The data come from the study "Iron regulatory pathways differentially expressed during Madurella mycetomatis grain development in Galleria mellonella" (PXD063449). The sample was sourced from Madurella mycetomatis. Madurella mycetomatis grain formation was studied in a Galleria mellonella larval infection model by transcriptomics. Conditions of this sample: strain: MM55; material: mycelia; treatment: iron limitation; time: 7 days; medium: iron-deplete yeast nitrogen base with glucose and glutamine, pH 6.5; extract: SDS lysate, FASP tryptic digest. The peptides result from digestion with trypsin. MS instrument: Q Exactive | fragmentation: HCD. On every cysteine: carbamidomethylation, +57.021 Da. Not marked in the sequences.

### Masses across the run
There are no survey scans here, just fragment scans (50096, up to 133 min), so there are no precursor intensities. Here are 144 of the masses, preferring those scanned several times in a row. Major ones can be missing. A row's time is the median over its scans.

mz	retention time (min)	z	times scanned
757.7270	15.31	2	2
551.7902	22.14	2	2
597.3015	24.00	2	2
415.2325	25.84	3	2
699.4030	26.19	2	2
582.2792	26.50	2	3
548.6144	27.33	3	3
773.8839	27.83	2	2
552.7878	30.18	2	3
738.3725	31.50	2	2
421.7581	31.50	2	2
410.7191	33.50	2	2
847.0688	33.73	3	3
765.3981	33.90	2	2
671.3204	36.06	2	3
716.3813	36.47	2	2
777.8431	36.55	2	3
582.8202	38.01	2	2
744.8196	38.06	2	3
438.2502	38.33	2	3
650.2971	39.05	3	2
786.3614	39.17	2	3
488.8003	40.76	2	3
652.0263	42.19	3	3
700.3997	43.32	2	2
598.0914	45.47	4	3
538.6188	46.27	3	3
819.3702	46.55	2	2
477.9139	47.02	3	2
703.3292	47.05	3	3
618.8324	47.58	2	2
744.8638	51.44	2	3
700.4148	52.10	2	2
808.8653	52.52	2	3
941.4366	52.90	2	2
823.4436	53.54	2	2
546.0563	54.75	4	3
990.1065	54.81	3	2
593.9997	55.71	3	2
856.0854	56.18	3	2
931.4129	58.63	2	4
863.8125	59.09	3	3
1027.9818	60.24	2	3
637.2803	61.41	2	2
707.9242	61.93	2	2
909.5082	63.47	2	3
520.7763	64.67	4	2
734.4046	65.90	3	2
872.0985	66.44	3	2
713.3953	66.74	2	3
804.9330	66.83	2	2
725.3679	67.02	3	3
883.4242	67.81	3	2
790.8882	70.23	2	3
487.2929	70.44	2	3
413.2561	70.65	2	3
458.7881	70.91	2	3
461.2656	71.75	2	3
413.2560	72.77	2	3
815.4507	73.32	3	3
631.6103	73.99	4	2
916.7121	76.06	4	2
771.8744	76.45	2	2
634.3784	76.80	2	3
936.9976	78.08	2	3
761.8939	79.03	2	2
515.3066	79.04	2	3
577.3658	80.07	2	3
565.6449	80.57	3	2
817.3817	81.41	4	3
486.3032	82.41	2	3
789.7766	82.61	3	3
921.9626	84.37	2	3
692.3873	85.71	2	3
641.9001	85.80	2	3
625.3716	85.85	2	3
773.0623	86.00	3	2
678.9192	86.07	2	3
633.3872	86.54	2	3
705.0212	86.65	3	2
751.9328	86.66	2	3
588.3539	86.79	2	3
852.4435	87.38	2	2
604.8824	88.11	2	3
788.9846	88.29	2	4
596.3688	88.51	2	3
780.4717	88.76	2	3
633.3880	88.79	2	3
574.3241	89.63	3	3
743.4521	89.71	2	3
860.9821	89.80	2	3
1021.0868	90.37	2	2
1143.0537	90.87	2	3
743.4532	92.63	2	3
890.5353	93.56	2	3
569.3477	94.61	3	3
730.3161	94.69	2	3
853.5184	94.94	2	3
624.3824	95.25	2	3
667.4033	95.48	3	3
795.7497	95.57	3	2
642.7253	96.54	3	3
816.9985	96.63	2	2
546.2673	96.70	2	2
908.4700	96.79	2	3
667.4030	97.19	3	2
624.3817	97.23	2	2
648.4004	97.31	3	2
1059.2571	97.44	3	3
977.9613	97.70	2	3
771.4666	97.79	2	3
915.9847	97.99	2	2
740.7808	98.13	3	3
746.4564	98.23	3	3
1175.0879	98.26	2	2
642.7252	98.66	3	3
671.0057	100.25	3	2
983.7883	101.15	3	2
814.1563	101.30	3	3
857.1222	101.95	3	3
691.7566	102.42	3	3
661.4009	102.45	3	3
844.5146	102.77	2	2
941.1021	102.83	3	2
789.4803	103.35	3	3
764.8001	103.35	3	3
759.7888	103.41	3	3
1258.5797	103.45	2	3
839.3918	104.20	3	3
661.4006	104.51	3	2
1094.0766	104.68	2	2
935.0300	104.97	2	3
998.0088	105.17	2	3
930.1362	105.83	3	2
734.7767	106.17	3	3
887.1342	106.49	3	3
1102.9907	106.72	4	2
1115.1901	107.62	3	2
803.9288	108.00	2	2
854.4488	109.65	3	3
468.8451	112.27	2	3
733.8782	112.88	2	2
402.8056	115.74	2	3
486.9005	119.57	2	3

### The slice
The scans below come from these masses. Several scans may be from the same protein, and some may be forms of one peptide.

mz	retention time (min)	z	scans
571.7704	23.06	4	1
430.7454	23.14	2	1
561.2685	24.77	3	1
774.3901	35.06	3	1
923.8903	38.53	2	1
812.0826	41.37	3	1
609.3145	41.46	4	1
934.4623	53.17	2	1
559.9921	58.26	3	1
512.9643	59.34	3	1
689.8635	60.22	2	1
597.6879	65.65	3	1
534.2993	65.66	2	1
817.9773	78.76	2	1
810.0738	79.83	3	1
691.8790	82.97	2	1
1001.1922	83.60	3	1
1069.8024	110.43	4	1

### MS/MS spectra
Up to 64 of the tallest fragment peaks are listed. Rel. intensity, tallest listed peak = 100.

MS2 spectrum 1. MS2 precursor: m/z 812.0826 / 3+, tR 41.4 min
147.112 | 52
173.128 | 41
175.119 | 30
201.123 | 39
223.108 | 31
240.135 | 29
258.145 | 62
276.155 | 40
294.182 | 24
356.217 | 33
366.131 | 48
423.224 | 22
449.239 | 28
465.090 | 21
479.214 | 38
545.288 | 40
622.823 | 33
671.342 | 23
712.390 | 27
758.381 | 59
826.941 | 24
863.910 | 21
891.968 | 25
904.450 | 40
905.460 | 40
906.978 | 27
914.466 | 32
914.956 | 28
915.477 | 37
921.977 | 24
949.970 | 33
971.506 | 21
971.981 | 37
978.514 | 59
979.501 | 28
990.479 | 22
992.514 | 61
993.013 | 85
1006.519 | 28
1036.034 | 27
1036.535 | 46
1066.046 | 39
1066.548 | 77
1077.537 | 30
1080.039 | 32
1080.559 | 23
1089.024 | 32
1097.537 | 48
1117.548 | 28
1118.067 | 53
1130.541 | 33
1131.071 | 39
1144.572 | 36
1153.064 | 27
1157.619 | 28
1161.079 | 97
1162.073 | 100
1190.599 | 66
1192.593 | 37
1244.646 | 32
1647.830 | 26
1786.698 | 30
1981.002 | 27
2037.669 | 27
Interpreted peaks: 147.112 [y1]; 276.155 [y2]; 423.224 [y3]; 904.450 [y8]; 1157.619 [y10]; 1244.646 [y11]; 622.823 [y11++]; 758.381 [y13++]; 921.977 [y16++]; 978.514 [y17++]; 1036.034 [y18++]; 1117.548 [y19++]; 1161.079 [y20++]; 201.123 [b2]; 479.214 [b4]; 1190.599 [b10]; 906.978 [b16++]; 1006.519 [b18++]; 1080.039 [b19++]; 1144.572 [b20++]; 258.145 [y2-H2O]; 671.342 [y12-H2O++]; 173.128 [a2]; 366.131 [SYD internal]; 905.460 [y8 iso1]; 1036.535 [y18++ iso1]
Best hit: ISYDLVIDRDSPRPGQQAFEK [0.99]

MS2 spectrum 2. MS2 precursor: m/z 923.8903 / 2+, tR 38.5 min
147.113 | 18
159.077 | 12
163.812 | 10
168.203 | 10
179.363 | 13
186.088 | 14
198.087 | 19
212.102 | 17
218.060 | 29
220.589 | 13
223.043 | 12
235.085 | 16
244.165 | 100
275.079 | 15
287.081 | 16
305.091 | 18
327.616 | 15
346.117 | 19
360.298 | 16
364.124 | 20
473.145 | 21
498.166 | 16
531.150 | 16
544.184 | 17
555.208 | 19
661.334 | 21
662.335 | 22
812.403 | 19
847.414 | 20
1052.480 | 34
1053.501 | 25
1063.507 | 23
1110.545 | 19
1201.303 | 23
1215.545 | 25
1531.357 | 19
Interpreted peaks: 147.113 [y1]; 244.165 [y2]; 661.334 [y6]; 1052.480 [y9]; 1215.545 [y10]; 159.077 [b2]; 198.087 [b3-H2O]; 473.145 [b5-NH3]; 544.184 [b6-NH3]; 287.081 [CGS-H2O internal]; 305.091 [CGS internal]; 346.117 [CNA internal]; 555.208 [YFED internal]
Best hit: GTGCNAAYFEDCGSIPK [0.90]

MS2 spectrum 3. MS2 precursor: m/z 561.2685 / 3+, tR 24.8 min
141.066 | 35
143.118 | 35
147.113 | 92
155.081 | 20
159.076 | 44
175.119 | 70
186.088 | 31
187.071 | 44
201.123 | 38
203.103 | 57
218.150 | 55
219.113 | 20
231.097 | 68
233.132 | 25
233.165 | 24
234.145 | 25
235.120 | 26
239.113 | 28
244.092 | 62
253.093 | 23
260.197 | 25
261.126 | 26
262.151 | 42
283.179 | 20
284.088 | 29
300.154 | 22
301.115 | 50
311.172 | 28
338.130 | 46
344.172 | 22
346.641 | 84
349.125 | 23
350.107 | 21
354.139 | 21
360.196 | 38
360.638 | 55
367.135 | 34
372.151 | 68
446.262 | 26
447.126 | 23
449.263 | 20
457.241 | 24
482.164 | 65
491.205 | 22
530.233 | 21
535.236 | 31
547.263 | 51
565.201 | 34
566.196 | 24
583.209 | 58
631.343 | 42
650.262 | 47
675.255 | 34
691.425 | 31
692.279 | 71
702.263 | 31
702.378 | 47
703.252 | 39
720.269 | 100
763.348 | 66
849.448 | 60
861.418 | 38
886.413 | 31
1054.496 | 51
Interpreted peaks: 147.113 [y1]; 218.150 [y2]; 446.262 [y4]; 631.343 [y6]; 702.378 [y7]; 849.448 [y8]; 367.135 [b3]; 482.164 [b4]; 583.209 [b5]; 720.269 [b6]; 360.638 [b6++]; 201.123 [y2-NH3]; 349.125 [b3-H2O]; 350.107 [b3-NH3]; 565.201 [b5-H2O]; 702.263 [b6-H2O]; 692.279 [a6]; 300.154 [DIA internal]; 301.115 [GQD internal]; 354.139 [HDT internal]; 372.151 [AGQD internal]
Best hit: DNHDTHIFAGQDIAK [0.99]

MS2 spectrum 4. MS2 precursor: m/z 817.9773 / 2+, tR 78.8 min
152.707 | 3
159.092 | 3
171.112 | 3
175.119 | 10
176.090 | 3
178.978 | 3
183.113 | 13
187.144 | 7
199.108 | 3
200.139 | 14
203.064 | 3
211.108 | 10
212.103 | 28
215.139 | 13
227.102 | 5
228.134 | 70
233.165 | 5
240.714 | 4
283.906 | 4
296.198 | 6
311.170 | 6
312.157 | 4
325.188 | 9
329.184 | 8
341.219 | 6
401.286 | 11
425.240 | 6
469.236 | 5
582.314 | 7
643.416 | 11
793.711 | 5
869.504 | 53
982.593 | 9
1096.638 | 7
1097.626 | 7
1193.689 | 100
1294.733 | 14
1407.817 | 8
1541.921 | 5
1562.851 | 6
Interpreted peaks: 175.119 [y1]; 401.286 [y3]; 643.416 [y5]; 869.504 [y7]; 982.593 [y8]; 1096.638 [y9]; 1193.689 [y10]; 1294.733 [y11]; 1407.817 [y12]; 228.134 [b2]; 341.219 [b3]; 211.108 [b2-NH3]; 425.240 [b4-NH3]; 200.139 [a2]; 171.112 [TP-CO internal]; 187.144 [IT-CO internal]; 199.108 [TP internal]; 212.103 [PN internal]; 215.139 [IT internal]; 227.102 [PE internal]; 311.170 [NIT-H2O internal]; 325.188 [PNL internal]; 329.184 [NIT internal]; 582.314 [PELEL internal]
Best hit: LNITPNLPELELIR [0.99]

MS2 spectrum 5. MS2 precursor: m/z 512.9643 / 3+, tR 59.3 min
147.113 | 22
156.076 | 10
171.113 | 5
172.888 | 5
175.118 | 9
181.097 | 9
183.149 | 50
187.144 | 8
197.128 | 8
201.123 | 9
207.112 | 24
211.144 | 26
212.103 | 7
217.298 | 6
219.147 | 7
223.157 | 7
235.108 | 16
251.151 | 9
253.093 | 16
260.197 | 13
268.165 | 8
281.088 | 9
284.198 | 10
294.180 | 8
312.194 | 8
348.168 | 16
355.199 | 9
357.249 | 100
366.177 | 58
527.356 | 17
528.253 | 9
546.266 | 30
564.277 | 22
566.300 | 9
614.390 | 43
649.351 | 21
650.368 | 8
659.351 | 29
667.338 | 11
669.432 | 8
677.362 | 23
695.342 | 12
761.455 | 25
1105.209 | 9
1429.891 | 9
Interpreted peaks: 147.113 [y1]; 260.197 [y2]; 357.249 [y3]; 527.356 [y5]; 614.390 [y6]; 761.455 [y7]; 366.177 [b3]; 564.277 [b5]; 677.362 [b6]; 348.168 [b3-H2O]; 546.266 [b5-H2O]; 659.351 [b6-H2O]; 201.123 [a2]; 171.113 [GL internal]; 183.149 [LP-CO internal]; 207.112 [FS-CO internal]; 211.144 [LP internal]; 235.108 [FS internal]; 253.093 [DH internal]; 268.165 [GLP internal]; 294.180 [PTL-H2O internal]; 312.194 [PTL internal]; 355.199 [SGLP internal]
Best hit: IDHPTLVFSGLPIK [0.99]

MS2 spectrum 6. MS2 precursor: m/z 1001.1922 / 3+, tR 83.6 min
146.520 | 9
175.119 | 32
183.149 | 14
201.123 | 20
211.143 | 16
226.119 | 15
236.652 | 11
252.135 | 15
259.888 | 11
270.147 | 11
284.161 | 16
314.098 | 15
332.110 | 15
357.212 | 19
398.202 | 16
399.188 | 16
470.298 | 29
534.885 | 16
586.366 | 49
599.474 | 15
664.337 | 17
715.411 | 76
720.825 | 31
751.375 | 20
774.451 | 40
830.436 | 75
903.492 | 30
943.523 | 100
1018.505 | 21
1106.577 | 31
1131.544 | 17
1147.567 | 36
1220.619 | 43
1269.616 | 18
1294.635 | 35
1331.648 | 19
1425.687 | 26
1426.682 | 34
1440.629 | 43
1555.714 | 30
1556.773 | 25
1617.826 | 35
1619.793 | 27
Interpreted peaks: 175.119 [y1]; 586.366 [y5]; 715.411 [y6]; 830.436 [y7]; 943.523 [y8]; 1106.577 [y9]; 1220.619 [y10]; 1617.826 [y14]; 357.212 [b3]; 470.298 [b4]; 1331.648 [y11-NH3]; 201.123 [a2]; 183.149 [IP-CO internal]; 211.143 [IP internal]; 252.135 [PAT-H2O internal]; 270.147 [PAT internal]; 398.202 [PATQ internal]
Best hit: LDKIPLGFTFSYPATQNYIDEGILQR at M+2 [0.90]

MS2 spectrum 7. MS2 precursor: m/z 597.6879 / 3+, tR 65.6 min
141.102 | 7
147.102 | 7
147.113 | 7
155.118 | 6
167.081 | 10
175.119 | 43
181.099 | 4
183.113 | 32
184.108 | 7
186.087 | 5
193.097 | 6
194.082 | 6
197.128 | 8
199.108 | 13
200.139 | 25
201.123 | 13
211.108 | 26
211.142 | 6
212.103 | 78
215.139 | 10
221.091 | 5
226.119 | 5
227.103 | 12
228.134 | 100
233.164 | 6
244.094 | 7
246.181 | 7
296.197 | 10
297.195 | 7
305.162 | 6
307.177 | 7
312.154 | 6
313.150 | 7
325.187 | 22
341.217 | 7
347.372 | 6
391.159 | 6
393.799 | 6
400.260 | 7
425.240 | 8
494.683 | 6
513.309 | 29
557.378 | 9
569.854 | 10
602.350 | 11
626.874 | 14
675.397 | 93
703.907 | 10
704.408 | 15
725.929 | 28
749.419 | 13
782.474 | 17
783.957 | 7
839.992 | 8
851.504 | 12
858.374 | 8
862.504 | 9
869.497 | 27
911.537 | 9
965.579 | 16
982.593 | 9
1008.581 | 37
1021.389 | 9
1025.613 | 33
Against scan 4, this peptide measures about 156.10 Da heavier. The peaks in common include scan 4's b2, b3 and y1. Shifted by that mass: that scan's y3 to 557.378 (y4 here), y7 to 1025.613 (y8 here).
Interpreted peaks: 175.119 [y1]; 557.378 [y4]; 400.260 [y6++]; 1025.613 [y8]; 513.309 [y8++]; 569.854 [y9++]; 626.874 [y10++]; 675.397 [y11++]; 725.929 [y12++]; 782.474 [y13++]; 228.134 [b2]; 341.217 [b3]; 911.537 [y7-NH3]; 1008.581 [y8-NH3]; 211.108 [b2-NH3]; 425.240 [b4-NH3]; 749.419 [b7-NH3]; 200.139 [a2]; 181.099 [TP-H2O internal]; 184.108 [PN-CO internal]; 197.128 [IT-H2O internal]; 199.108 [TP internal]; 211.142 [LP internal]; 212.103 [PN internal]; 215.139 [IT internal]; 227.103 [PE internal]; 313.150 [TPN internal]; 325.187 [PNL internal]
Best hit: LNITPNLPELELIRR [0.99]

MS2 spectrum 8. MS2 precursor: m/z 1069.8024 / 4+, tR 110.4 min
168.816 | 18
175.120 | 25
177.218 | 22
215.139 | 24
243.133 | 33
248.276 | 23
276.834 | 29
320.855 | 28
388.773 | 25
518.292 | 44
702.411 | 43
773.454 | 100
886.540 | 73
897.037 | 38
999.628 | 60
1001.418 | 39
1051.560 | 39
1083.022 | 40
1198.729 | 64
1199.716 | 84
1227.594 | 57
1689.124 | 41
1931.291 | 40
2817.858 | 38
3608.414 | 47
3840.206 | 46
Interpreted peaks: 175.120 [y1]; 518.292 [y4]; 702.411 [y6]; 773.454 [y7]; 886.540 [y8]; 999.628 [y9]; 1198.729 [y12]; 243.133 [b2]; 1227.594 [b10]; 1083.022 [b18++]; 215.139 [a2]
Best hit: EILDWPEKTDPKEEDPIEILAAEDGSGVGAALIAALTLER at M+1 [0.90]

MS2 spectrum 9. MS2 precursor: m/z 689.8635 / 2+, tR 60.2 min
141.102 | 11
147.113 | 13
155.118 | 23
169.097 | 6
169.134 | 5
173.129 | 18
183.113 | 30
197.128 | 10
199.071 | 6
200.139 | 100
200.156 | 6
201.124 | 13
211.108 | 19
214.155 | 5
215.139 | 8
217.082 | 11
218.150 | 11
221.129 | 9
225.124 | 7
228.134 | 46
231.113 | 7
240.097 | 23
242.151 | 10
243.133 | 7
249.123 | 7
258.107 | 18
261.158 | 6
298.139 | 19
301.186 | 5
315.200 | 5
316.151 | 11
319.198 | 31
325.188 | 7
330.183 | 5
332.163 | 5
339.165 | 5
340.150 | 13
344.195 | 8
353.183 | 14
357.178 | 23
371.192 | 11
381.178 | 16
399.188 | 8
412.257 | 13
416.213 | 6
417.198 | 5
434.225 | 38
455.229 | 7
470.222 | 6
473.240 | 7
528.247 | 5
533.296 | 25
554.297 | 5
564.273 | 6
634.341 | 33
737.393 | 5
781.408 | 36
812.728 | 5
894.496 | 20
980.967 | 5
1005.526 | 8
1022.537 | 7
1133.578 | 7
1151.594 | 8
Interpreted peaks: 147.113 [y1]; 218.150 [y2]; 319.198 [y3]; 434.225 [y4]; 533.296 [y5]; 634.341 [y6]; 781.408 [y7]; 894.496 [y8]; 1151.594 [y10]; 228.134 [b2]; 357.178 [b3]; 201.124 [y2-NH3]; 301.186 [y3-H2O]; 416.213 [y4-H2O]; 417.198 [y4-NH3]; 1005.526 [y9-NH3]; 1133.578 [y10-H2O]; 211.108 [b2-NH3]; 339.165 [b3-H2O]; 340.150 [b3-NH3]; 200.139 [a2]; 199.071 [DT-H2O internal]; 214.155 [QL-CO internal]; 215.139 [LE-CO internal]; 217.082 [DT internal]; 221.129 [FT-CO internal]; 225.124 [LE-H2O internal]; 231.113 [FT-H2O internal]; 240.097 [EQ-H2O internal]; 242.151 [QL internal]; 243.133 [LE internal]; 249.123 [FT internal]; 258.107 [EQ internal]; 261.158 [LF internal]; 298.139 [TVD-H2O internal]; 316.151 [TVD internal]; 353.183 [LEQ-H2O internal]; 371.192 [LEQ internal]
Best hit: NLEQLFTVDTAK [0.99]

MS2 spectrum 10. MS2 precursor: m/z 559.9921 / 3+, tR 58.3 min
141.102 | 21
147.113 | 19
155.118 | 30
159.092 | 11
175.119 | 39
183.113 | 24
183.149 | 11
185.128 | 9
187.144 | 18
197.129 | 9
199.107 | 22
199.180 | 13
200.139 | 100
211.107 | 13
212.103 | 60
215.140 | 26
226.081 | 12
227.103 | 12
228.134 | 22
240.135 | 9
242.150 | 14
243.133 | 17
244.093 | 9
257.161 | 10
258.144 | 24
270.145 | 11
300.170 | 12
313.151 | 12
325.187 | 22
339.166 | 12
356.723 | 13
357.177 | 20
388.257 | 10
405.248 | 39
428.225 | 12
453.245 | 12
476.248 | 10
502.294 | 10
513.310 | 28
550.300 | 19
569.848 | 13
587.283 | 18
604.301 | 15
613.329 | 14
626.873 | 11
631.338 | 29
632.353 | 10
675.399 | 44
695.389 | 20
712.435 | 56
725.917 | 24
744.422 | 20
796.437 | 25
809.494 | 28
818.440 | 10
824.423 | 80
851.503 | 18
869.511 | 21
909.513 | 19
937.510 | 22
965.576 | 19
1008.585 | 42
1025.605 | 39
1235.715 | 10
Compared with scan 7, this peptide measures about 113.09 Da lighter. Recurring here: that scan's y1, y8, y8++, y9++, y10++, y11++ and y12++. Moved by the same mass: scan 7's b3 to 228.134 (b2 here).
Interpreted peaks: 175.119 [y1]; 1025.605 [y8]; 513.310 [y8++]; 569.848 [y9++]; 626.873 [y10++]; 675.399 [y11++]; 725.917 [y12++]; 228.134 [b2]; 1008.585 [y8-NH3]; 1235.715 [y10-NH3]; 211.107 [b2-NH3]; 200.139 [a2]; 313.151 [TPN internal]; 325.187 [PNL internal]
Best hit: NITPNLPELELIRR [0.90]

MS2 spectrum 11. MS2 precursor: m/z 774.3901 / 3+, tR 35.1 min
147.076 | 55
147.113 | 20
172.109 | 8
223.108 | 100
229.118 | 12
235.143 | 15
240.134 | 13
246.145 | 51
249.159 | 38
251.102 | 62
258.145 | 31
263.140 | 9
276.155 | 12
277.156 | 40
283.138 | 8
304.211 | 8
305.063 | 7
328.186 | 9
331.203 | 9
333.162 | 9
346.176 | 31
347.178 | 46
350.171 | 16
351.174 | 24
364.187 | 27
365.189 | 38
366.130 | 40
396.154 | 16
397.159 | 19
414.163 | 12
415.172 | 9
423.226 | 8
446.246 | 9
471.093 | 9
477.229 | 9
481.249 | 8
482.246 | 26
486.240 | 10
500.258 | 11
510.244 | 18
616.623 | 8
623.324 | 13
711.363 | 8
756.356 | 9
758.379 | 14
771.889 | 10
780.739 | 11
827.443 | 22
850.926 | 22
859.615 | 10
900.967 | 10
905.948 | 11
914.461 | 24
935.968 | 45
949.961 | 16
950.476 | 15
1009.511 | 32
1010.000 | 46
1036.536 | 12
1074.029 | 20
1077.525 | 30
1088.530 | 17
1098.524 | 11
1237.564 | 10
Compared with scan 1, this peptide measures about 113.08 Da lighter. Shared peaks include that scan's y1, y2, y3 and y13++. Moved by the same mass, divided by the ion's charge: scan 1's b4 to 366.130 (b3 here), b10 to 1077.525 (b9 here), b18++ to 949.961 (b17++ here).
Interpreted peaks: 147.113 [y1]; 276.155 [y2]; 423.226 [y3]; 758.379 [y13++]; 251.102 [b2]; 366.130 [b3]; 1077.525 [b9]; 914.461 [b16++]; 949.961 [b17++]; 258.145 [y2-H2O]; 477.229 [y4-NH3]; 905.948 [b16-NH3++]; 223.108 [a2]; 283.138 [PGQ internal]; 328.186 [DLV internal]
Best hit: SYDLVIDRDSPRPGQQAFEK [0.85] / none of these [0.15]

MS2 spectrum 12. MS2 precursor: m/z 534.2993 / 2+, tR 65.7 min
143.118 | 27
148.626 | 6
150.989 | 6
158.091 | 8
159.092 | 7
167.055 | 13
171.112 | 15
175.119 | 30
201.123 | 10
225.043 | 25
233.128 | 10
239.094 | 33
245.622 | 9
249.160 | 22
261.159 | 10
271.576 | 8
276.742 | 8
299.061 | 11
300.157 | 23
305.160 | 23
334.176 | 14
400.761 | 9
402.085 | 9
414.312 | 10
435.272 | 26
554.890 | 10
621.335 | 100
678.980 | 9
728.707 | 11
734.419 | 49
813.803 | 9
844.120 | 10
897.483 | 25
Interpreted peaks: 175.119 [y1]; 435.272 [y3]; 621.335 [y5]; 734.419 [y6]; 897.483 [y7]; 171.112 [b2]; 334.176 [b3]; 158.091 [y1-NH3]; 305.160 [y2-NH3]; 143.118 [a2]; 261.159 [IF internal]; 300.157 [LGE internal]
Best hit: GLYLGEIFR [0.99]

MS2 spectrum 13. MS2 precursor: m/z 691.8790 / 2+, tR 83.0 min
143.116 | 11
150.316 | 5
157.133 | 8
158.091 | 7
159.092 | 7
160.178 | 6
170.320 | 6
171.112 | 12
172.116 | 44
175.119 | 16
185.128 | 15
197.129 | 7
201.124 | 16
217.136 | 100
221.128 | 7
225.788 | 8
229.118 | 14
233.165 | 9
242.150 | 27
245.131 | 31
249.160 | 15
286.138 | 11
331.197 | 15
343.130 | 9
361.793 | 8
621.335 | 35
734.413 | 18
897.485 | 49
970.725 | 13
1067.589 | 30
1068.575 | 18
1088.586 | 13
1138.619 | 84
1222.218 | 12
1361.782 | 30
Compared with scan 12, this peptide measures about 315.16 Da heavier. Recurring here: scan 12's y1, y5, y6 and y7.
Interpreted peaks: 175.119 [y1]; 621.335 [y5]; 734.413 [y6]; 897.485 [y7]; 1067.589 [y9]; 1138.619 [y10]; 245.131 [b2]; 158.091 [y1-NH3]; 217.136 [a2]; 143.116 [GL-CO internal]; 157.133 [IA-CO internal]; 171.112 [GL internal]; 185.128 [IA internal]; 242.150 [IAG internal]
Best hit: MIAGLYLGEIFR [0.99]

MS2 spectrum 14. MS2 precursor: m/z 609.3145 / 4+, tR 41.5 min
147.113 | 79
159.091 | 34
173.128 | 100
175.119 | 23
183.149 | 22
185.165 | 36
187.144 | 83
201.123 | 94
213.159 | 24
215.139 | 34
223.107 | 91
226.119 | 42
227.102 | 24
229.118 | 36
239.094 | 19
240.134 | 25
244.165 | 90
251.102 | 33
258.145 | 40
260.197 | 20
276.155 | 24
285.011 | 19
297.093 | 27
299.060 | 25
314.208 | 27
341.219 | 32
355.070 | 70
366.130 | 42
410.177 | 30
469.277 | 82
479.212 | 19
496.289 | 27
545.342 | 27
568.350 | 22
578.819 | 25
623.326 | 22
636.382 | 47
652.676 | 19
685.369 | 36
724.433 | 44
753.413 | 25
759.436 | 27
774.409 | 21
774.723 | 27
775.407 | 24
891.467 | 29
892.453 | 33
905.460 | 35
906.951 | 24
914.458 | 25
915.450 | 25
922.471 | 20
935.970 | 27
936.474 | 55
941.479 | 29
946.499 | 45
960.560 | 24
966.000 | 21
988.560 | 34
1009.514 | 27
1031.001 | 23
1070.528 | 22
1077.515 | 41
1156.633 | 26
The same neutral mass as scan 1, in a different charge state and at about the same time. Recurring here: scan 1's b2, b4, y1 and y2.
Interpreted peaks: 147.113 [y1]; 276.155 [y2]; 652.676 [y17+++]; 201.123 [b2]; 479.212 [b4]; 906.951 [b16++]; 258.145 [y2-H2O]; 173.128 [a2]
Best hit: ISYDLVIDRDSPRPGQQAFEK [0.90]

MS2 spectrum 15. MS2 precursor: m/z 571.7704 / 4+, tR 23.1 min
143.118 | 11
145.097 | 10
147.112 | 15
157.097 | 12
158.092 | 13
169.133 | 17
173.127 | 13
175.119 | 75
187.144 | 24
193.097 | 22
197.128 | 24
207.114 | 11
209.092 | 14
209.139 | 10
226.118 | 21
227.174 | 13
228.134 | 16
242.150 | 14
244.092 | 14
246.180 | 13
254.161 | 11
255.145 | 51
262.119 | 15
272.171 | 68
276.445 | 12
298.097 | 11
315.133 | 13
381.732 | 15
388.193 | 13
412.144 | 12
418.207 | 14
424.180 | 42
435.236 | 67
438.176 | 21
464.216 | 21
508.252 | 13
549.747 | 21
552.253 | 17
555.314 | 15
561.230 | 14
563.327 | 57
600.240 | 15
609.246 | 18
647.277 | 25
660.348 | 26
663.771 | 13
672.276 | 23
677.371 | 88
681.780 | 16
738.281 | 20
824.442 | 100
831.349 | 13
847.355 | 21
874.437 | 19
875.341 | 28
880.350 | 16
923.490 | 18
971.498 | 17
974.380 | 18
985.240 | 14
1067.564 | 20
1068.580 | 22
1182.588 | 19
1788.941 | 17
Interpreted peaks: 175.119 [y1]; 272.171 [y2]; 435.236 [y3]; 563.327 [y4]; 677.371 [y5]; 824.442 [y6]; 1067.564 [y9]; 1182.588 [y10]; 464.216 [b4]; 738.281 [b6]; 875.341 [b7]; 438.176 [b7++]; 609.246 [b11++]; 158.092 [y1-NH3]; 254.161 [y2-H2O]; 255.145 [y2-NH3]; 418.207 [y3-NH3]; 660.348 [y5-NH3]; 561.230 [b5-NH3]; 600.240 [b11-H2O++]; 672.276 [b13-H2O++]; 847.355 [a7]; 157.097 [VG internal]; 228.134 [VGA internal]; 244.092 [GAD internal]; 262.119 [FN internal]; 298.097 [CH internal]
Best hit: KGYDNCHVGADGSVFNKYPR [0.99]

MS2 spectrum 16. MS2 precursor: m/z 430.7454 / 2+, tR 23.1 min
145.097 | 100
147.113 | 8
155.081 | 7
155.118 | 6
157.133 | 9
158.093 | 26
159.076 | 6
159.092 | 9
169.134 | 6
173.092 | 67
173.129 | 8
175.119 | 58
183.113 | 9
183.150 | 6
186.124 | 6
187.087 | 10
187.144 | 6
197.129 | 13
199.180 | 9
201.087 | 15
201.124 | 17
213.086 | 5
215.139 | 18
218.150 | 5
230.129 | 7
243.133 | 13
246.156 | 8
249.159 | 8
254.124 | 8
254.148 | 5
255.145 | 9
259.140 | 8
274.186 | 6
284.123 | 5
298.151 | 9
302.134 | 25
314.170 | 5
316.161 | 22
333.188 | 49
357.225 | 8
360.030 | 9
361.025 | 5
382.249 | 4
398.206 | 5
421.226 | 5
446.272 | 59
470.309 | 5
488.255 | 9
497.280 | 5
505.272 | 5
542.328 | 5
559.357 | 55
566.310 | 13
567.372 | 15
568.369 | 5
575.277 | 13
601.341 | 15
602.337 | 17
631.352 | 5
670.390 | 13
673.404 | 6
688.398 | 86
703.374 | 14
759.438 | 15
Interpreted peaks: 175.119 [y1]; 333.188 [y3]; 446.272 [y4]; 559.357 [y5]; 688.398 [y6]; 759.438 [y7]; 173.092 [b2]; 302.134 [b3]; 158.093 [y1-NH3]; 259.140 [y2-NH3]; 316.161 [y3-NH3]; 542.328 [y5-NH3]; 670.390 [y6-H2O]; 155.081 [b2-H2O]; 284.123 [b3-H2O]; 145.097 [a2]; 159.076 [GT internal]; 201.087 [AE internal]; 215.139 [EL-CO internal]; 243.133 [EL internal]; 314.170 [AEL internal]
Best hit: TAELIGTR [0.99]

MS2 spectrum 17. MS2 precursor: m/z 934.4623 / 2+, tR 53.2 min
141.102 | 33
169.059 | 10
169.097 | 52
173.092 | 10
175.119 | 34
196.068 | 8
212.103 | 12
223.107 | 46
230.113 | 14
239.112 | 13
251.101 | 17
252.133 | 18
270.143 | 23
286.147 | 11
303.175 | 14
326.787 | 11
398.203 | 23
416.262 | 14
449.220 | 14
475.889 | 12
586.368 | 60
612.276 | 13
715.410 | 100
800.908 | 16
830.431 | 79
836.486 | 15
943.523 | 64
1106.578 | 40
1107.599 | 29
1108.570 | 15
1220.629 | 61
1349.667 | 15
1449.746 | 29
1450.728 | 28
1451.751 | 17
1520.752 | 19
Interpreted peaks: 175.119 [y1]; 303.175 [y2]; 416.262 [y3]; 586.368 [y5]; 715.410 [y6]; 830.431 [y7]; 943.523 [y8]; 1106.578 [y9]; 1220.629 [y10]; 1449.746 [y12]; 1520.752 [y13]; 251.101 [b2]; 286.147 [y2-NH3]; 800.908 [y14-NH3++]; 223.107 [a2]; 141.102 [PA-CO internal]; 169.097 [PA internal]; 173.092 [AT internal]; 212.103 [TQ-H2O internal]; 230.113 [TQ internal]; 252.133 [PAT-H2O internal]; 270.143 [PAT internal]; 398.203 [PATQ internal]
Best hit: SYPATQNYIDEGILQR [0.99]

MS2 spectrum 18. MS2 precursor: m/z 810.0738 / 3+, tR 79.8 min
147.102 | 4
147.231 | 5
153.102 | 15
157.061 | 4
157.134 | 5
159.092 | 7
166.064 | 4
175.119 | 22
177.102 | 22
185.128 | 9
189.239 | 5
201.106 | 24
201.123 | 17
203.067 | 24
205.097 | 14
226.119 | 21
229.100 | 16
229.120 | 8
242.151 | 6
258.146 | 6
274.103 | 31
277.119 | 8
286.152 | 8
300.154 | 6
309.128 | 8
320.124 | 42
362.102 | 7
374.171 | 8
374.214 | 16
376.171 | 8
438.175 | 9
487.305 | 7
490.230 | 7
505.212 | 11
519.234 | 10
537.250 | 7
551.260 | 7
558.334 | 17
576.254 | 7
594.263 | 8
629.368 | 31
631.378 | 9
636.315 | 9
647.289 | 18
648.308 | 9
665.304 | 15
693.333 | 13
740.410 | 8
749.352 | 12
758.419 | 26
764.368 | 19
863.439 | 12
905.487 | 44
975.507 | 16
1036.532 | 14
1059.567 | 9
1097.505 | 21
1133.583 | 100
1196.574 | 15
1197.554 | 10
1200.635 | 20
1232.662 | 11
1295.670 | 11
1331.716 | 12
Interpreted peaks: 175.119 [y1]; 374.214 [y3]; 487.305 [y4]; 558.334 [y5]; 629.368 [y6]; 758.419 [y7]; 905.487 [y8]; 1036.532 [y9]; 1133.583 [y10]; 1232.662 [y11]; 1331.716 [y12]; 205.097 [b2]; 320.124 [b3]; 1097.505 [b11]; 1196.574 [b12]; 286.152 [y2-NH3]; 740.410 [y7-H2O]; 177.102 [a2]; 157.134 [IA-CO internal]; 185.128 [IA internal]; 201.106 [PM-CO internal]; 201.123 [DI-CO internal]; 229.100 [PM internal]; 229.120 [DI internal]; 242.151 [IAG internal]; 277.119 [FE internal]; 300.154 [DIA internal]; 376.171 [PMF internal]; 438.175 [EGHN internal]; 505.212 [PMFE internal]; 576.254 [PMFEA internal]; 647.289 [PMFEAA internal]
Best hit: GFDIAGVEGHNVVPMFEAALAQR [0.99]

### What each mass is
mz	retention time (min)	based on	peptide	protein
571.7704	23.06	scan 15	KGYDNCHVGADGSVFNKYPR	Phosphotransferase (A0A175W621)
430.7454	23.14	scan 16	TAELIGTR	Phosphotransferase (A0A175W621)
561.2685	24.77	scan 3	DNHDTHIFAGQDIAK	Phosphotransferase (A0A175W621)
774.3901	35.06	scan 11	SYDLVIDRDSPRPGQQAFEK	Phosphotransferase (A0A175W621)
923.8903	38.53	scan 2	GTGCNAAYFEDCGSIPK	Phosphotransferase (A0A175W621)
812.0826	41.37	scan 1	ISYDLVIDRDSPRPGQQAFEK	Phosphotransferase (A0A175W621)
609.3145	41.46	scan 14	ISYDLVIDRDSPRPGQQAFEK	Phosphotransferase (A0A175W621)
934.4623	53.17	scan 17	SYPATQNYIDEGILQR	Phosphotransferase (A0A175W621)
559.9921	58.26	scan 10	NITPNLPELELIRR	Phosphotransferase (A0A175W621)
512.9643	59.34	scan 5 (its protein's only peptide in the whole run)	IDHPTLVFSGLPIK	Thiol-specific monooxygenase (A0A175W1H9) (rests on one peptide)
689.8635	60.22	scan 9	NLEQLFTVDTAK	Phosphotransferase (A0A175W621)
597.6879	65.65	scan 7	LNITPNLPELELIRR	Phosphotransferase (A0A175W621)
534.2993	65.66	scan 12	GLYLGEIFR	Phosphotransferase (A0A175W621)
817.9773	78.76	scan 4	LNITPNLPELELIR	Phosphotransferase (A0A175W621)
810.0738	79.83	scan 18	GFDIAGVEGHNVVPMFEAALAQR	Phosphotransferase (A0A175W621)
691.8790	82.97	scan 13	MIAGLYLGEIFR	Phosphotransferase (A0A175W621)
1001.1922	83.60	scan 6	LDKIPLGFTFSYPATQNYIDEGILQR at M+2	Phosphotransferase (A0A175W621)
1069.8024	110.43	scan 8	EILDWPEKTDPKEEDPIEILAAEDGSGVGAALIAALTLER at M+1	Phosphotransferase (A0A175W621)

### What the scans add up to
- Scans 1, 2, 3, 4, 6, 7, 8, 9, 10, 11, 12, 13, 14, 15, 16, 17 and 18: 16 peptides of Phosphotransferase (MMYC01_204572, A0A175W621). These scans cover residues 19-30, 139-164, 168-190, 224-240, 271-303, 311-325, 359-381, 397-416 and 427-466 of its 482 residues.